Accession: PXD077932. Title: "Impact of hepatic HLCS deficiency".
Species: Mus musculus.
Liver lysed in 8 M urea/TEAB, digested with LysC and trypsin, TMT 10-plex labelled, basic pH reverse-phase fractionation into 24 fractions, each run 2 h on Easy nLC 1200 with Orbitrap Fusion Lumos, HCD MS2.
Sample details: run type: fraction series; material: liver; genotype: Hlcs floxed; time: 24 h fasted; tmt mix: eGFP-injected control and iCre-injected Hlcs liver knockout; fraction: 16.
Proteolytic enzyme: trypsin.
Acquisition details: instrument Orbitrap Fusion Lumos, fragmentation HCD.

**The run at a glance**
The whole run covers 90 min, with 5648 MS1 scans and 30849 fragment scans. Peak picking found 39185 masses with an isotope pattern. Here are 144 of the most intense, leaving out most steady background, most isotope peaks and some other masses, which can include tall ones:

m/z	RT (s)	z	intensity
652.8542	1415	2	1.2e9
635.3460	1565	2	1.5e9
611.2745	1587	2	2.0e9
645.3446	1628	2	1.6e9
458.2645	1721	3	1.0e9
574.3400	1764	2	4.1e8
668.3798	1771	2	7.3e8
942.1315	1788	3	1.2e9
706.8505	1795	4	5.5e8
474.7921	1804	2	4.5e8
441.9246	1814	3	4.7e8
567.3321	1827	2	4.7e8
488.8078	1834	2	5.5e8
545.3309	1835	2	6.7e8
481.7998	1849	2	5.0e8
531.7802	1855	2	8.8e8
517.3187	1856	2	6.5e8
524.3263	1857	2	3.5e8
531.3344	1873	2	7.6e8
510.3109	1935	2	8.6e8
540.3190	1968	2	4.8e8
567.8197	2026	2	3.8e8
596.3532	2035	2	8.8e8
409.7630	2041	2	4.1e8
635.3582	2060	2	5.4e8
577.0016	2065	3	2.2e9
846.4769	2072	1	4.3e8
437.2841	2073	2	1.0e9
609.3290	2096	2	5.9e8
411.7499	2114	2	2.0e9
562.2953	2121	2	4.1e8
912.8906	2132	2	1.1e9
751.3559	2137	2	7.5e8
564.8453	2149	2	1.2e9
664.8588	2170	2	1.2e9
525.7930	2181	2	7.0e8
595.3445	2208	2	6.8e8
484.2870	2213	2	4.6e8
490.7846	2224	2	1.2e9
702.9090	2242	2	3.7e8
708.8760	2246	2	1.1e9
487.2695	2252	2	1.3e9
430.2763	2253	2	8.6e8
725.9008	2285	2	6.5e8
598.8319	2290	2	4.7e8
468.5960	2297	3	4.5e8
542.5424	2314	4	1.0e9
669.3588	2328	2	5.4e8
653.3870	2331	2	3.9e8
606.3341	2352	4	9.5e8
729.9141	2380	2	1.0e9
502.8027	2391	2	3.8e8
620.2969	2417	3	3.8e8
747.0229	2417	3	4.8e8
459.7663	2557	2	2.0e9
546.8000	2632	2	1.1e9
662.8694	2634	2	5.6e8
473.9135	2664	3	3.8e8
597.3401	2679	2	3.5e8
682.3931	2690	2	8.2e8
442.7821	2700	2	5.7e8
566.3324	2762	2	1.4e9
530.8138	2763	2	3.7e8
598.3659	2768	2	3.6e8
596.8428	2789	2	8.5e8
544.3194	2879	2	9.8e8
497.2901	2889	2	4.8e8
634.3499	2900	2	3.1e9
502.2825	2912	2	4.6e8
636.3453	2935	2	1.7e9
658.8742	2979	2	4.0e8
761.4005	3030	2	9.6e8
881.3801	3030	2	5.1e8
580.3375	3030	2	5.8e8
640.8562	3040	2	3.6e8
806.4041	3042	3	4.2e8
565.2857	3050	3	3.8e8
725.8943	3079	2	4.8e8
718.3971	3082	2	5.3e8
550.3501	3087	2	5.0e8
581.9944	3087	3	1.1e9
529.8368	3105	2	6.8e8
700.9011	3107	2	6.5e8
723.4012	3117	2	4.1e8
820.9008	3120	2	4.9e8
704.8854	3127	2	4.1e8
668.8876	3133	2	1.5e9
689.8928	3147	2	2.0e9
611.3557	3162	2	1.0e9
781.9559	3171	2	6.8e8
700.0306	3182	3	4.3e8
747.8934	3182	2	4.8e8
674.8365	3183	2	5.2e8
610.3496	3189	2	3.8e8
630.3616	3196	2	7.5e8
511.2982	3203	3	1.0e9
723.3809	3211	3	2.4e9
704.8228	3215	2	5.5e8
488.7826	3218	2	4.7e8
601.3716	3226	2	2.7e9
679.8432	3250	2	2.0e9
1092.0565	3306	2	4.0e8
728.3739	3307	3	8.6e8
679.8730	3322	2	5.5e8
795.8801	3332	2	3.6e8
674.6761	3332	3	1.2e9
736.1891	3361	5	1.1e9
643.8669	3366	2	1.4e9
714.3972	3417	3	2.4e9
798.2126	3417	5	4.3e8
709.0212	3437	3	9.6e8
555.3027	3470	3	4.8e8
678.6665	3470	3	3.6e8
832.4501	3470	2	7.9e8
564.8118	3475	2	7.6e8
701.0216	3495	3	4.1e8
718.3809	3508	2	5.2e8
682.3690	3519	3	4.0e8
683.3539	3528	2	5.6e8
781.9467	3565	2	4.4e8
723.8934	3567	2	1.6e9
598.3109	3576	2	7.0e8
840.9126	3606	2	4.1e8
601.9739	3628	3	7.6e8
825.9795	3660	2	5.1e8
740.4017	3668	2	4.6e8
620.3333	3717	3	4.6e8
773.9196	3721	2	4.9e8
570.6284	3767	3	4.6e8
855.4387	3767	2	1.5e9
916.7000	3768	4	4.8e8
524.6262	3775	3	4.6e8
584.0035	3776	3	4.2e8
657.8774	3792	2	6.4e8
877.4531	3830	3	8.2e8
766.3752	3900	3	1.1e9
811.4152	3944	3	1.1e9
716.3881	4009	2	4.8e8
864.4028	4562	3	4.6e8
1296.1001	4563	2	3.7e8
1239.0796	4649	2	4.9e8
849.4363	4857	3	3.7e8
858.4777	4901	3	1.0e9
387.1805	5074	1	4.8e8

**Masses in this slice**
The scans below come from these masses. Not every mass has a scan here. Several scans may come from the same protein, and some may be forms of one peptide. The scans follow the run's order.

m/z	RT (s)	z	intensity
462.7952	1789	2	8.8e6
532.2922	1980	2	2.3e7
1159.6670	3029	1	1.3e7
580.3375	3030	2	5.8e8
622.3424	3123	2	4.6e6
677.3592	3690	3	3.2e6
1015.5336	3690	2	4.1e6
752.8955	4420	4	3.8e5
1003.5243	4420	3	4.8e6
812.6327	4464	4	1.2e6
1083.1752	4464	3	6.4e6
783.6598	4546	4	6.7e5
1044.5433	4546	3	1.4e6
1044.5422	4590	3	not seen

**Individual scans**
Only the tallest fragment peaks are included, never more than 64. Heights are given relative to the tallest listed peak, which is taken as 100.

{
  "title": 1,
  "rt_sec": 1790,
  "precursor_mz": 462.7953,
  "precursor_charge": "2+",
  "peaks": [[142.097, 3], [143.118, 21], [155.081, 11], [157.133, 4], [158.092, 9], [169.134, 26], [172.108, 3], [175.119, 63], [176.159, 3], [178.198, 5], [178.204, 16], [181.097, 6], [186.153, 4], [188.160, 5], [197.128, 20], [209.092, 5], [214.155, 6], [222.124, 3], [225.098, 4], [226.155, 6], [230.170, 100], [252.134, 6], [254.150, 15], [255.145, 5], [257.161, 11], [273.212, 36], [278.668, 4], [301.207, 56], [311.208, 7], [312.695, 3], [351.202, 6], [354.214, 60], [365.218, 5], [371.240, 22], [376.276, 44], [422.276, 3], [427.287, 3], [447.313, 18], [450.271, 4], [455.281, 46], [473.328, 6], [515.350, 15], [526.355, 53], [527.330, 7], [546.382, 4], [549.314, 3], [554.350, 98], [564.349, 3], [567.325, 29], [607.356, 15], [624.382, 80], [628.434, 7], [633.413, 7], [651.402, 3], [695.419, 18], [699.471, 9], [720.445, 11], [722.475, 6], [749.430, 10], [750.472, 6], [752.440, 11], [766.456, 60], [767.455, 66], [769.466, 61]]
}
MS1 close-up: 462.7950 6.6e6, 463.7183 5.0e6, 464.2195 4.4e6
Peaks accounted for: 175.119: y1+, 371.240: y3+, 527.330: y5+, 624.382: y6+, 312.695: y6++, 301.207: b1+, 455.281: b3+, 554.350: b4+, 651.402: b5+, 750.472: b6+, 158.092: y1-NH3+, 257.161: y2-NH3+, 354.214: y3-NH3+, 607.356: y6-NH3+, 273.212: a1+, 427.287: a3+, 526.355: a4+, 722.475: a6+, 155.081: int(PG), 169.134: int(VP-CO), 197.128: int(VP), 254.150: int(PGV), 351.202: int(PGVP), 450.271: int(PGVPV), 230.170: intact tag
Peptide call: [TMT6plex]-APGVPVR (98%)

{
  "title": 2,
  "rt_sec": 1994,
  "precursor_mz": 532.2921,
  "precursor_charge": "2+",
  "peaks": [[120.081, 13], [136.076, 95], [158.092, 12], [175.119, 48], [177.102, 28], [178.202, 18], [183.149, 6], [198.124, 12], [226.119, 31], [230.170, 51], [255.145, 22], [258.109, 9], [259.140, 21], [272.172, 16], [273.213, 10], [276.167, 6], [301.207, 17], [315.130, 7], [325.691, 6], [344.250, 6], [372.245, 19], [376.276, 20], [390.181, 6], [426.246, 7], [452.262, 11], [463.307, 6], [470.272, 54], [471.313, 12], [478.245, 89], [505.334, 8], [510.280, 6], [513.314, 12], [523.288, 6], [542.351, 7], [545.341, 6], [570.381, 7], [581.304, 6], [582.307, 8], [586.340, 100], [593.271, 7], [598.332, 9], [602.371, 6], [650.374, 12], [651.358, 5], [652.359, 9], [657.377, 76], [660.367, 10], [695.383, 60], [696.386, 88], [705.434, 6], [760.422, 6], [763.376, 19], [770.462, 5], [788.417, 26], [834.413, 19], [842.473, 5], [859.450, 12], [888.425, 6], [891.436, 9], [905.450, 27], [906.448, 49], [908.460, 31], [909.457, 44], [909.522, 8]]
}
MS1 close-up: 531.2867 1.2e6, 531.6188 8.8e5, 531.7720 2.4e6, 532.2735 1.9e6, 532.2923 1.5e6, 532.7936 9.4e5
Peaks accounted for: 175.119: y1+, 276.167: y2+, 478.245: y4+, 593.271: y5+, 763.376: y7+, 301.207: b1+, 372.245: b2+, 471.313: b3+, 586.340: b4+, 657.377: b5+, 788.417: b6+, 158.092: y1-NH3+, 259.140: y2-NH3+, 390.181: y3-NH3+, 273.213: a1+, 344.250: a2+, 760.422: a6+, 523.288: precursor-H2O++, 230.170: intact tag
Peptide call: [TMT6plex]-AAVDAMTR (99%)

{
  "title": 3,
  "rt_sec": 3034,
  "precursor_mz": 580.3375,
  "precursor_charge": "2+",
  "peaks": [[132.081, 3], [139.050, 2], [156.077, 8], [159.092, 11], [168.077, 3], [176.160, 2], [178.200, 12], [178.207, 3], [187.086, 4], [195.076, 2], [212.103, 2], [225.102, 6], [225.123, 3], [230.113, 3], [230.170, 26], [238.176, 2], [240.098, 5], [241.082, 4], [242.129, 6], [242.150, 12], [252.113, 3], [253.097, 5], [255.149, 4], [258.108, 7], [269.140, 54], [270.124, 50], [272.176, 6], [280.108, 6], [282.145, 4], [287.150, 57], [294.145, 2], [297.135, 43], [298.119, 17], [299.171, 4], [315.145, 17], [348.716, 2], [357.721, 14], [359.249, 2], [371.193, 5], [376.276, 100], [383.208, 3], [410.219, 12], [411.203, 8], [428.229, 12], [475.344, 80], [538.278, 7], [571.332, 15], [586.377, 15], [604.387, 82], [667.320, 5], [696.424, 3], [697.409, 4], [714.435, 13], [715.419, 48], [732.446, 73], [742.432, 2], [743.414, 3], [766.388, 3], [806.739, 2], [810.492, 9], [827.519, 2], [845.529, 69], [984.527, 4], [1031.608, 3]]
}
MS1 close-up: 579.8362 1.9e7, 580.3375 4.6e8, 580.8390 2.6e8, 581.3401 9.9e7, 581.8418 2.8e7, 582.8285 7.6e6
Peaks accounted for: 376.276: y1+, 475.344: y2+, 604.387: y3+, 732.446: y4+, 845.529: y5+, 1031.608: y6+, 315.145: b2+, 428.229: b3+, 359.249: y1-NH3+, 586.377: y3-H2O+, 714.435: y4-H2O+, 715.419: y4-NH3+, 357.721: y4-H2O++, 827.519: y5-H2O+, 297.135: b2-H2O+, 298.119: b2-NH3+, 410.219: b3-H2O+, 411.203: b3-NH3+, 538.278: b4-H2O+, 667.320: b5-H2O+, 766.388: b6-H2O+, 287.150: a2+, 571.332: precursor-H2O++, 230.113: int(QE-CO), 240.098: int(QE-H2O), 242.150: int(LQ), 258.108: int(QE), 371.193: int(LQE), 159.092: imm(W), 230.170: intact tag
Peptide call: QWLQEVK[TMT6plex] (99%)

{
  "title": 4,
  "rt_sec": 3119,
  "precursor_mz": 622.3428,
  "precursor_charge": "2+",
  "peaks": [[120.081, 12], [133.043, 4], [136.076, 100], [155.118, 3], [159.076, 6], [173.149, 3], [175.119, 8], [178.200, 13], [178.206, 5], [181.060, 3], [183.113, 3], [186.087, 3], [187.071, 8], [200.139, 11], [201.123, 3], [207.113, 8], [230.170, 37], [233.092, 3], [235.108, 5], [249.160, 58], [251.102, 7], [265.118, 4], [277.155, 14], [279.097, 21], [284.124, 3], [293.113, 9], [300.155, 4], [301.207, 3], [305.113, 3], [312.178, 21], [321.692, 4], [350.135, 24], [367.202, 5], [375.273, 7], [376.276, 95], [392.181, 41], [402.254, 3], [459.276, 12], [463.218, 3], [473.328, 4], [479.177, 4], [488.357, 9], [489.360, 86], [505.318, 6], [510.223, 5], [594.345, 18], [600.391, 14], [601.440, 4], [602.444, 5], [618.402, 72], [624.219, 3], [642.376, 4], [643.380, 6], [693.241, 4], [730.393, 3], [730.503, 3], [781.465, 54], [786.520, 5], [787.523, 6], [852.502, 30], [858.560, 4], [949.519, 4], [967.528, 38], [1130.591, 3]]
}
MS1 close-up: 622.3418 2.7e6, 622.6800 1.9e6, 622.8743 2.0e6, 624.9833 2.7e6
Peaks accounted for: 376.276: y1+, 489.360: y2+, 618.402: y3+, 781.465: y4+, 852.502: y5+, 967.528: y6+, 1130.591: y7+, 277.155: b2+, 392.181: b3+, 463.218: b4+, 600.391: y3-H2O+, 949.519: y6-H2O+, 249.160: a2+, 159.076: int(DA-CO), 187.071: int(DA), 207.113: int(AY-CO), 235.108: int(AY), 251.102: int(YD-CO), 265.118: int(YE-CO), 279.097: int(YD), 293.113: int(YE), 350.135: int(YDA), 479.177: int(DAYE), 136.076: imm(Y), 230.170: intact tag
Peptide call: LYDAYELK[TMT6plex] (99%)

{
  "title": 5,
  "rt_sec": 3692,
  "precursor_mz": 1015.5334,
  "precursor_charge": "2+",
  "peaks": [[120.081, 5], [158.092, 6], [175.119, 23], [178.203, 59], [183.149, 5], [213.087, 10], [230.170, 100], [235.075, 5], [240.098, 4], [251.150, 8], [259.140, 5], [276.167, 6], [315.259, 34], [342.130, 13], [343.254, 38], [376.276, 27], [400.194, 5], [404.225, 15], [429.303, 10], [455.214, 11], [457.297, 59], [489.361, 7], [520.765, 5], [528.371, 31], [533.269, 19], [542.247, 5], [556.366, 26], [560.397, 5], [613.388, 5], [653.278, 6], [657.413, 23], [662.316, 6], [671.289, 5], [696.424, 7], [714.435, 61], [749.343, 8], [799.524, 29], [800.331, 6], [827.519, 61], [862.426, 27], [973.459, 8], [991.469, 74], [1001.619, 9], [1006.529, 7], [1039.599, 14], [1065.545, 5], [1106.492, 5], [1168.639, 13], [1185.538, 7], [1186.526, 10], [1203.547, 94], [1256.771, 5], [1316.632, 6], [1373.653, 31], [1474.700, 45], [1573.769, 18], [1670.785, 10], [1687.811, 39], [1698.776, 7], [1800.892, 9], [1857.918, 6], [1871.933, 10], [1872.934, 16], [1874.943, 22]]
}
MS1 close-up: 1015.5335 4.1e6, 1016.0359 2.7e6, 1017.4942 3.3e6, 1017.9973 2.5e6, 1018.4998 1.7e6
Peaks accounted for: 175.119: y1+, 276.167: y2+, 404.225: y3+, 533.269: y4+, 662.316: y5+, 749.343: y6+, 862.426: y7+, 991.469: y8+, 1106.492: y9+, 1203.547: y10+, 1316.632: y11+, 1373.653: y12+, 1474.700: y13+, 1573.769: y14+, 1687.811: y15+, 343.254: b1+, 457.297: b2+, 556.366: b3+, 657.413: b4+, 714.435: b5+, 827.519: b6+, 1039.599: b8+, 1168.639: b9+, 158.092: y1-NH3+, 259.140: y2-NH3+, 973.459: y8-H2O+, 1185.538: y10-H2O+, 1186.526: y10-NH3+, 1670.785: y15-NH3+, 696.424: b5-H2O+, 315.259: a1+, 429.303: a2+, 528.371: a3+, 799.524: a6+, 1006.529: precursor-H2O++, 213.087: int(PD), 342.130: int(PDE), 455.214: int(IPDE), 542.247: int(PDELS), 671.289: int(PDELSE), 230.170: intact tag
Peptide call: [TMT6plex]-INVTGIPDELSEEQTR (99%)

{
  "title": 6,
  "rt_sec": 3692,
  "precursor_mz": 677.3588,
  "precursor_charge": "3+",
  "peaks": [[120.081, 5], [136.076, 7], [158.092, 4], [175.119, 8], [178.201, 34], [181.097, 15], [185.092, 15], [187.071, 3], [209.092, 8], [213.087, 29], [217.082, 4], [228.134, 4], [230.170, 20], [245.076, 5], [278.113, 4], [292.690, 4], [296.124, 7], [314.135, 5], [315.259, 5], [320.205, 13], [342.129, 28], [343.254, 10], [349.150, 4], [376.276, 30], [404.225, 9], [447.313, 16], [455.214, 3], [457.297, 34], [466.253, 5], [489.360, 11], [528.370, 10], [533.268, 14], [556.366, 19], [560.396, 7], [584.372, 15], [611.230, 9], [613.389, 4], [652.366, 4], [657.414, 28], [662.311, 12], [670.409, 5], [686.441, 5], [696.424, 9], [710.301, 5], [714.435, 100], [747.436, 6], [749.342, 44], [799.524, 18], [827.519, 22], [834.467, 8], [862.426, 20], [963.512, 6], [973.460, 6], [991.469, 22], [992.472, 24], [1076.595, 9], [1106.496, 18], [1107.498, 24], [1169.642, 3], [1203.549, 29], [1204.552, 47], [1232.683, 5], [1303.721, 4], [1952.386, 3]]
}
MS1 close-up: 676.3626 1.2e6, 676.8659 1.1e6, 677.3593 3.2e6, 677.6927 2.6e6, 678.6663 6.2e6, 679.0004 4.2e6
Same neutral mass as scan 5, at another charge and at about the same time. The peaks in common include scan 5's y3+, y4+, y5+, y6+, y7+, y8+, y9+ and y10+.
Peaks accounted for: 175.119: y1+, 404.225: y3+, 533.268: y4+, 662.311: y5+, 749.342: y6+, 862.426: y7+, 991.469: y8+, 1106.496: y9+, 1203.549: y10+, 343.254: b1+, 457.297: b2+, 556.366: b3+, 657.414: b4+, 714.435: b5+, 827.519: b6+, 158.092: y1-NH3+, 973.460: y8-H2O+, 696.424: b5-H2O+, 315.259: a1+, 528.370: a3+, 686.441: a5+, 799.524: a6+, 185.092: int(PD-CO), 213.087: int(PD), 217.082: int(SE), 245.076: int(DE), 342.129: int(PDE), 455.214: int(IPDE), 230.170: intact tag, 992.472: y8+ 13C, 1107.498: y9+ 13C
Peptide call: [TMT6plex]-INVTGIPDELSEEQTR (99%)

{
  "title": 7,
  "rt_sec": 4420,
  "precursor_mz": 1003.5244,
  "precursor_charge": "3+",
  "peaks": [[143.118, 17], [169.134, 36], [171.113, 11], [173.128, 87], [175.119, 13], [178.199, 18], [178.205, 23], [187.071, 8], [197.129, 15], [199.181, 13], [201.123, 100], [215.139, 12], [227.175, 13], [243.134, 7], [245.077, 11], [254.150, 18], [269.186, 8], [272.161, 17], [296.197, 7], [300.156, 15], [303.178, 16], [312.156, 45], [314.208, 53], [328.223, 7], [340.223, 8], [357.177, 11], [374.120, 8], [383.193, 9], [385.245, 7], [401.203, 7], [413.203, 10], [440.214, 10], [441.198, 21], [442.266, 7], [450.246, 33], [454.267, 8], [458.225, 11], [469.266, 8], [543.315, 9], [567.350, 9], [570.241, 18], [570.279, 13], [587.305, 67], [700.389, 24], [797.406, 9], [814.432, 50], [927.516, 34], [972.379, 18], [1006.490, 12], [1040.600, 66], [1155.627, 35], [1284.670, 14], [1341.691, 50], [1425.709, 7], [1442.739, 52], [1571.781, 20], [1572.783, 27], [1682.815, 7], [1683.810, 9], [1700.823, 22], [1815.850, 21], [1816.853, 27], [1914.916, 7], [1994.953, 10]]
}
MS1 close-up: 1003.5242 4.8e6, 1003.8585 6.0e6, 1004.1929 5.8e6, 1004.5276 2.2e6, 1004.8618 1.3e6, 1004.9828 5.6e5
Peaks accounted for: 175.119: y1+, 303.178: y2+, 450.246: y3+, 587.305: y4+, 700.389: y5+, 814.432: y6+, 927.516: y7+, 1040.600: y8+, 1155.627: y9+, 1284.670: y10+, 1341.691: y11+, 1442.739: y12+, 1571.781: y13+, 1700.823: y14+, 1815.850: y15+, 1914.916: y16+, 1006.490: y17++, 201.123: b2+, 314.208: b3+, 570.279: y4-NH3+, 797.406: y6-NH3+, 1425.709: y12-NH3+, 1682.815: y14-H2O+, 1683.810: y14-NH3+, 1994.953: y17-NH3+, 296.197: b3-H2O+, 567.350: b6-H2O+, 173.128: a2+, 143.118: int(GL-CO), 169.134: int(PV-CO), 171.113: int(GL), 187.071: int(EG), 197.129: int(PV), 199.181: int(LL-CO), 215.139: int(LT), 227.175: int(LL), 243.134: int(LE), 245.077: int(DE), 254.150: int(LTG-H2O), 272.161: int(LTG), 300.156: int(GLE), 312.156: int(PVD), 328.223: int(LLT), 357.177: int(GLEG), 374.120: int(DEE), 385.245: int(LLTG), 401.203: int(TGLE), 441.198: int(PVDE), 570.241: int(PVDEE), 1572.783: y13+ 13C, 1816.853: y15+ 13C
Peptide call: TVLLTGLEGIPVDEETGEDLLNIHFQR (99%)

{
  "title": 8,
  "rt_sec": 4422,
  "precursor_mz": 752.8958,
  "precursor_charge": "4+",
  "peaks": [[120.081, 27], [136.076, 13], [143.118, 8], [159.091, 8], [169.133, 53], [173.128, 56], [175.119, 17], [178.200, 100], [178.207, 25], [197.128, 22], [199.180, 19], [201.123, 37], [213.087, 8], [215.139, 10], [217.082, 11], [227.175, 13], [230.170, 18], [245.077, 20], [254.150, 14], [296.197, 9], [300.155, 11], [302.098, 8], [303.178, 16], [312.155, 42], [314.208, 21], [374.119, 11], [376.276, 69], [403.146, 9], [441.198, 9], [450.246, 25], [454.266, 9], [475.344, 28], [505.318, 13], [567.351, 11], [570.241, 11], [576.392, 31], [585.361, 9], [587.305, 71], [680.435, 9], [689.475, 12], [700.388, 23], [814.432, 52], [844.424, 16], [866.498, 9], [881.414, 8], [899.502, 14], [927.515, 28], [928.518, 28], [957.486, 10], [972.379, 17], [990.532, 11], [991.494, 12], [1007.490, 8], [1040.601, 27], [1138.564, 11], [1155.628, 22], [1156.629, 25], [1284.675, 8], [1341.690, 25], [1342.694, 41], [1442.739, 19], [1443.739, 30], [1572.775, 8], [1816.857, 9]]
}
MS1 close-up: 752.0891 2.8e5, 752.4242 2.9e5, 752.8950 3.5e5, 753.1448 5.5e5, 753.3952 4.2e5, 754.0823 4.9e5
The same neutral mass as scan 7, in a different charge state and at about the same time. The peaks in common include that scan's y5+, y6+, y7+, y8+, y9+, y10+, y11+ and y12+.
Peaks accounted for: 175.119: y1+, 303.178: y2+, 450.246: y3+, 587.305: y4+, 700.388: y5+, 814.432: y6+, 927.515: y7+, 1040.601: y8+, 1155.628: y9+, 1284.675: y10+, 1341.690: y11+, 1442.739: y12+, 201.123: b2+, 314.208: b3+, 585.361: b6+, 296.197: b3-H2O+, 567.351: b6-H2O+, 680.435: b7-H2O+, 866.498: b9-H2O+, 173.128: a2+, 300.155: int(GLE), 302.098: int(GED), 312.155: int(PVD), 374.119: int(DEE), 403.146: int(TGED), 441.198: int(PVDE), 570.241: int(PVDEE), 120.081: imm(F), 928.518: y7+ 13C, 1156.629: y9+ 13C, 1342.694: y11+ 13C, 1443.739: y12+ 13C
Peptide call: TVLLTGLEGIPVDEETGEDLLNIHFQR (99%)

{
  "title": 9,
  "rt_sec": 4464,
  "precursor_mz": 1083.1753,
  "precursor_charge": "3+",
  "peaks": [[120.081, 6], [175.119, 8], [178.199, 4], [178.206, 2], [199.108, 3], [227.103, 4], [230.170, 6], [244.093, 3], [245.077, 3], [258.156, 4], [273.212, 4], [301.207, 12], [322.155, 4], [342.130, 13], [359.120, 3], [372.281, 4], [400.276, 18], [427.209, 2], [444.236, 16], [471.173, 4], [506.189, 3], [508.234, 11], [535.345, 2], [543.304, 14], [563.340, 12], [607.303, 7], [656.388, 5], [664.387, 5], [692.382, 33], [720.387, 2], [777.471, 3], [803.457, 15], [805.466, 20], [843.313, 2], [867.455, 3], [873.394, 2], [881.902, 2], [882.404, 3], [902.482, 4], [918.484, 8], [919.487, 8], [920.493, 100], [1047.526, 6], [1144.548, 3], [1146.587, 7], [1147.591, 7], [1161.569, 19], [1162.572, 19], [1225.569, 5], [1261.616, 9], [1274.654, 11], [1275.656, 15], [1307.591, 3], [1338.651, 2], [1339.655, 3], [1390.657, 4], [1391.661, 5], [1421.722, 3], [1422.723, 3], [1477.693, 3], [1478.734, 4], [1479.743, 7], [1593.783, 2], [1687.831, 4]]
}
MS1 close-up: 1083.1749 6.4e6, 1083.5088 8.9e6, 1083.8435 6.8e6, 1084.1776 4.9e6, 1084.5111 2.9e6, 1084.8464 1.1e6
Peaks accounted for: 175.119: y1+, 322.155: y2+, 508.234: y3+, 607.303: y4+, 720.387: y5+, 867.455: y6+, 1225.569: y9+, 1338.651: y10+, 301.207: b1+, 400.276: b2+, 563.340: b3+, 692.382: b4+, 805.466: b5+, 920.493: b6+, 1146.587: b8+, 1261.616: b9+, 1390.657: b10+, 1477.693: b11+, 258.156: y2-CH4SO+, 444.236: y3-CH4SO+, 543.304: y4-CH4SO+, 656.388: y5-CH4SO+, 803.457: y6-CH4SO+, 918.484: y7-CH4SO+, 1047.526: y8-CH4SO+, 1161.569: y9-CH4SO+, 1274.654: y10-CH4SO+, 1421.722: y11-CH4SO+, 1478.734: y12-CH4SO+, 902.482: b6-H2O+, 273.212: a1+, 372.281: a2+, 535.345: a3+, 664.387: a4+, 777.471: a5+, 199.108: int(PE-CO), 227.103: int(PE), 244.093: int(NE), 245.077: int(ED), 342.130: int(DPE), 359.120: int(NED), 471.173: int(PEDE), 506.189: int(NEDF), 120.081: imm(F), 230.170: intact tag, 919.487: y7-CH4SO+ 13C, 1147.591: b8+ 13C, 1162.572: y9-CH4SO+ 13C, 1275.656: y10-CH4SO+ 13C, 1339.655: y10+ 13C, 1391.661: b10+ 13C, 1422.723: y11-CH4SO+ 13C, 1479.743: y12-CH4SO+ 13C
Peptide call: [TMT6plex]-AVYELDPEDESNNGFINEDFIVWM[Oxidation]R (99%)

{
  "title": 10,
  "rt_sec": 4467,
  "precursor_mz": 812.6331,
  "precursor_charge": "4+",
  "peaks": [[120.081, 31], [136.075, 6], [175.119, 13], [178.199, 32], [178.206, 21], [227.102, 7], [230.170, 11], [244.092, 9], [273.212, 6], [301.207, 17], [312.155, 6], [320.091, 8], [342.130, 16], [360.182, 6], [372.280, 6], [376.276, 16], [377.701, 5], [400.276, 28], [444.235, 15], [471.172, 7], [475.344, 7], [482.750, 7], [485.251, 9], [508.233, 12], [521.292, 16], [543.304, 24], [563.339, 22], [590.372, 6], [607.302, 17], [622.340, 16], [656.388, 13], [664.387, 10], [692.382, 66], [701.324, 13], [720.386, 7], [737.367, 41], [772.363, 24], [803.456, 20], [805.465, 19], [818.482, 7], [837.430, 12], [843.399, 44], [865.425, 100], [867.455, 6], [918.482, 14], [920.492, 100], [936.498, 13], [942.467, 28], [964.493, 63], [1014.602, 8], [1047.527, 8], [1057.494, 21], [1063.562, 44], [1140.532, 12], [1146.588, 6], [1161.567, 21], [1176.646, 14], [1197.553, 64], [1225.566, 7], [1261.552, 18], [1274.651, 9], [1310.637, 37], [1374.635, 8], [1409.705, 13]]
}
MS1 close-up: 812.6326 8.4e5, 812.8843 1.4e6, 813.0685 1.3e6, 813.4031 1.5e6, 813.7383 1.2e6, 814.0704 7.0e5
The same neutral mass as scan 9, at another charge and at about the same time. Shared peaks include that scan's b6+, b8+, y1+, y3+, y4+, y5+, y6+ and y9+.
Peaks accounted for: 175.119: y1+, 508.233: y3+, 607.302: y4+, 720.386: y5+, 867.455: y6+, 1225.566: y9+, 301.207: b1+, 400.276: b2+, 563.339: b3+, 692.382: b4+, 805.465: b5+, 920.492: b6+, 1146.588: b8+, 444.235: y3-CH4SO+, 543.304: y4-CH4SO+, 656.388: y5-CH4SO+, 803.456: y6-CH4SO+, 918.482: y7-CH4SO+, 1047.527: y8-CH4SO+, 1161.567: y9-CH4SO+, 1274.651: y10-CH4SO+, 273.212: a1+, 372.280: a2+, 664.387: a4+, 342.130: int(DPE), 471.172: int(PEDE), 120.081: imm(F), 136.075: imm(Y), 230.170: intact tag
Peptide call: [TMT6plex]-AVYELDPEDESNNGFINEDFIVWM[Oxidation]R (99%)
Apparently also in the isolation window: [TMT6plex]-AGYTDQVVIGM[Oxidation]DVAASEFYR/3 at m/z 813.07, with 485.251: y3+, 521.292: b3+, 622.340: b4+, 701.324: y5+, 737.367: b5+, 772.363: y6+, 843.399: y7+, 865.425: b6+, 942.467: y8+, 964.493: b7+, 1057.494: y9+, 1063.562: b8+, 1176.646: b9+, 1261.552: y11+, 1374.635: y12+

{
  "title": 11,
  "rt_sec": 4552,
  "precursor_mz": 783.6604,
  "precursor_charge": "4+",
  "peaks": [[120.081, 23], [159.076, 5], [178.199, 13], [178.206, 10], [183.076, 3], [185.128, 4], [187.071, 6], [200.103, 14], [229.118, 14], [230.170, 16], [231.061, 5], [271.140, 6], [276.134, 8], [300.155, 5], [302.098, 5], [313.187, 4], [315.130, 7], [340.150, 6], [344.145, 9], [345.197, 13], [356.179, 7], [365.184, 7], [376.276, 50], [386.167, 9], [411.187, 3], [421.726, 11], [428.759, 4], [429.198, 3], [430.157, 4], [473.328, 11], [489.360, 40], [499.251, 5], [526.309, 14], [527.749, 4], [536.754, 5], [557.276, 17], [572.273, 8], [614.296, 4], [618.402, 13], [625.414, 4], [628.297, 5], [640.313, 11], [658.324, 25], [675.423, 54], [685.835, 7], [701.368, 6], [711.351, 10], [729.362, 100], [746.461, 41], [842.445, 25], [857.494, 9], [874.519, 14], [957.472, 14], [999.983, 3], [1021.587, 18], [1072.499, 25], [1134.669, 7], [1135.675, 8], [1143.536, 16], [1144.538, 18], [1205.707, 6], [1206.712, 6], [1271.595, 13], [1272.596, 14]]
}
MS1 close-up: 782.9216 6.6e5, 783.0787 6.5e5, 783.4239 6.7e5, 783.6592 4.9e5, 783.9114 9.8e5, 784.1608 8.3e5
Peaks accounted for: 376.276: y1+, 489.360: y2+, 618.402: y3+, 675.423: y4+, 746.461: y5+, 874.519: y6+, 1021.587: y7+, 1134.669: y8+, 1205.707: y9+, 345.197: b1+, 557.276: b3+, 658.324: b4+, 729.362: b5+, 842.445: b6+, 957.472: b7+, 1072.499: b8+, 1143.536: b9+, 1271.595: b10+, 857.494: y6-NH3+, 428.759: y6-H2O++, 640.313: b4-H2O+, 711.351: b5-H2O+, 701.368: a5+, 159.076: int(DA-CO), 185.128: int(AI), 187.071: int(DA), 200.103: int(AQ), 229.118: int(ID), 231.061: int(DD), 271.140: int(AQA), 276.134: int(FQ), 300.155: int(AID), 302.098: int(DDA), 313.187: int(QAL), 315.130: int(DAQ), 344.145: int(IDD), 386.167: int(DAQA), 429.198: int(ELDA), 430.157: int(DDAQ), 120.081: imm(F), 230.170: intact tag, 1135.675: y8+ 13C, 1144.538: b9+ 13C, 1206.712: y9+ 13C, 1272.596: b10+ 13C
Peptide call: [TMT6plex]-DPDTAIDDAQVELDAQALFQAGELK[TMT6plex] (99%)

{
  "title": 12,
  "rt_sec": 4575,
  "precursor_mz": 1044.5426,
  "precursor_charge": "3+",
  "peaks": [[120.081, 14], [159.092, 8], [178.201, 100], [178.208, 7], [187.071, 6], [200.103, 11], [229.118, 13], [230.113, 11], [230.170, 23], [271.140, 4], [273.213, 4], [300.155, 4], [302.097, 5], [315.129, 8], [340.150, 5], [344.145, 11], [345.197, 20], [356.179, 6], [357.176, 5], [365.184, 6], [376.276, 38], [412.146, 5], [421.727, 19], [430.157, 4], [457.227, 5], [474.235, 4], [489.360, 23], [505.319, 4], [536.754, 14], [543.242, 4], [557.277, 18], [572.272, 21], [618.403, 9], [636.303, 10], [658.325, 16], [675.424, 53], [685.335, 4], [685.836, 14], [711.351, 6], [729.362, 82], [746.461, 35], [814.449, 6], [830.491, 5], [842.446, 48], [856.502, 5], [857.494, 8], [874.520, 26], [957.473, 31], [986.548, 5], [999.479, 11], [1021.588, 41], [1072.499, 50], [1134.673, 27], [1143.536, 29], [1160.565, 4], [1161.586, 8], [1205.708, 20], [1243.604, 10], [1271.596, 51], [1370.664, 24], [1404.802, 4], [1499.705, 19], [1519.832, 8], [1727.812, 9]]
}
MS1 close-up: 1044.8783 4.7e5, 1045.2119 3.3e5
Same neutral mass as scan 11, in a different charge state and at about the same time. Recurring here: scan 11's y2+, y3+, y4+, y5+, y6+, y7+, y8+ and y9+.
Peaks accounted for: 376.276: y1+, 489.360: y2+, 618.403: y3+, 675.424: y4+, 746.461: y5+, 874.520: y6+, 1021.588: y7+, 1134.673: y8+, 1205.708: y9+, 1404.802: y11+, 1519.832: y12+, 345.197: b1+, 557.277: b3+, 658.325: b4+, 729.362: b5+, 842.446: b6+, 957.473: b7+, 1072.499: b8+, 1143.536: b9+, 1271.596: b10+, 1370.664: b11+, 1499.705: b12+, 1727.812: b14+, 856.502: y6-H2O+, 857.494: y6-NH3+, 711.351: b5-H2O+, 814.449: a6+, 1243.604: a10+, 187.071: int(DA), 200.103: int(AQ), 229.118: int(ID), 271.140: int(AQA), 300.155: int(AID), 302.097: int(DDA), 315.129: int(DAQ), 344.145: int(IDD), 357.176: int(QVE), 430.157: int(DDAQ), 457.227: int(VELD), 120.081: imm(F), 230.170: intact tag
Peptide call: [TMT6plex]-DPDTAIDDAQVELDAQALFQAGELK[TMT6plex] (99%)

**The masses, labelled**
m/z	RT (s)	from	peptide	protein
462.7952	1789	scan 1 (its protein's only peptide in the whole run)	[TMT6plex]-APGVPVR	Immunoglobulin lambda variable 2 (P01728) (rests on one peptide)
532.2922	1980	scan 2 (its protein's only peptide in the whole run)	[TMT6plex]-AAVDAMTR	Decr2 (rests on one peptide)
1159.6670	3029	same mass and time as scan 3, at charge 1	QWLQEVK[TMT6plex]	Got2
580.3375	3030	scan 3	QWLQEVK[TMT6plex]	Got2
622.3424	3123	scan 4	LYDAYELK[TMT6plex]	Anxa5
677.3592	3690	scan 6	[TMT6plex]-INVTGIPDELSEEQTR	Nmi
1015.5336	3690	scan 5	[TMT6plex]-INVTGIPDELSEEQTR	Nmi
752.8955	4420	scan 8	TVLLTGLEGIPVDEETGEDLLNIHFQR	Nmi
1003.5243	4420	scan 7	TVLLTGLEGIPVDEETGEDLLNIHFQR	Nmi
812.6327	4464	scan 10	[TMT6plex]-AVYELDPEDESNNGFINEDFIVWM[Oxidation]R	Tmem30a
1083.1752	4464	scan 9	[TMT6plex]-AVYELDPEDESNNGFINEDFIVWM[Oxidation]R	Tmem30a
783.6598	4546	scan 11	[TMT6plex]-DPDTAIDDAQVELDAQALFQAGELK[TMT6plex]	Anxa5
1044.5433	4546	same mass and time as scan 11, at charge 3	[TMT6plex]-DPDTAIDDAQVELDAQALFQAGELK[TMT6plex]	Anxa5
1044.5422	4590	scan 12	[TMT6plex]-DPDTAIDDAQVELDAQALFQAGELK[TMT6plex]	Anxa5

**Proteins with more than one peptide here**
- Scans 4, 11 and 12: 2 peptides of Annexin A5 (Anxa5, P48036). These scans cover residues 88-95 and 160-184 of its 319 residues.
- Scans 5, 6, 7 and 8: 2 peptides of N-myc-interactor (Nmi, O35309). These scans cover residues 160-175 and 257-283 of its 314 residues.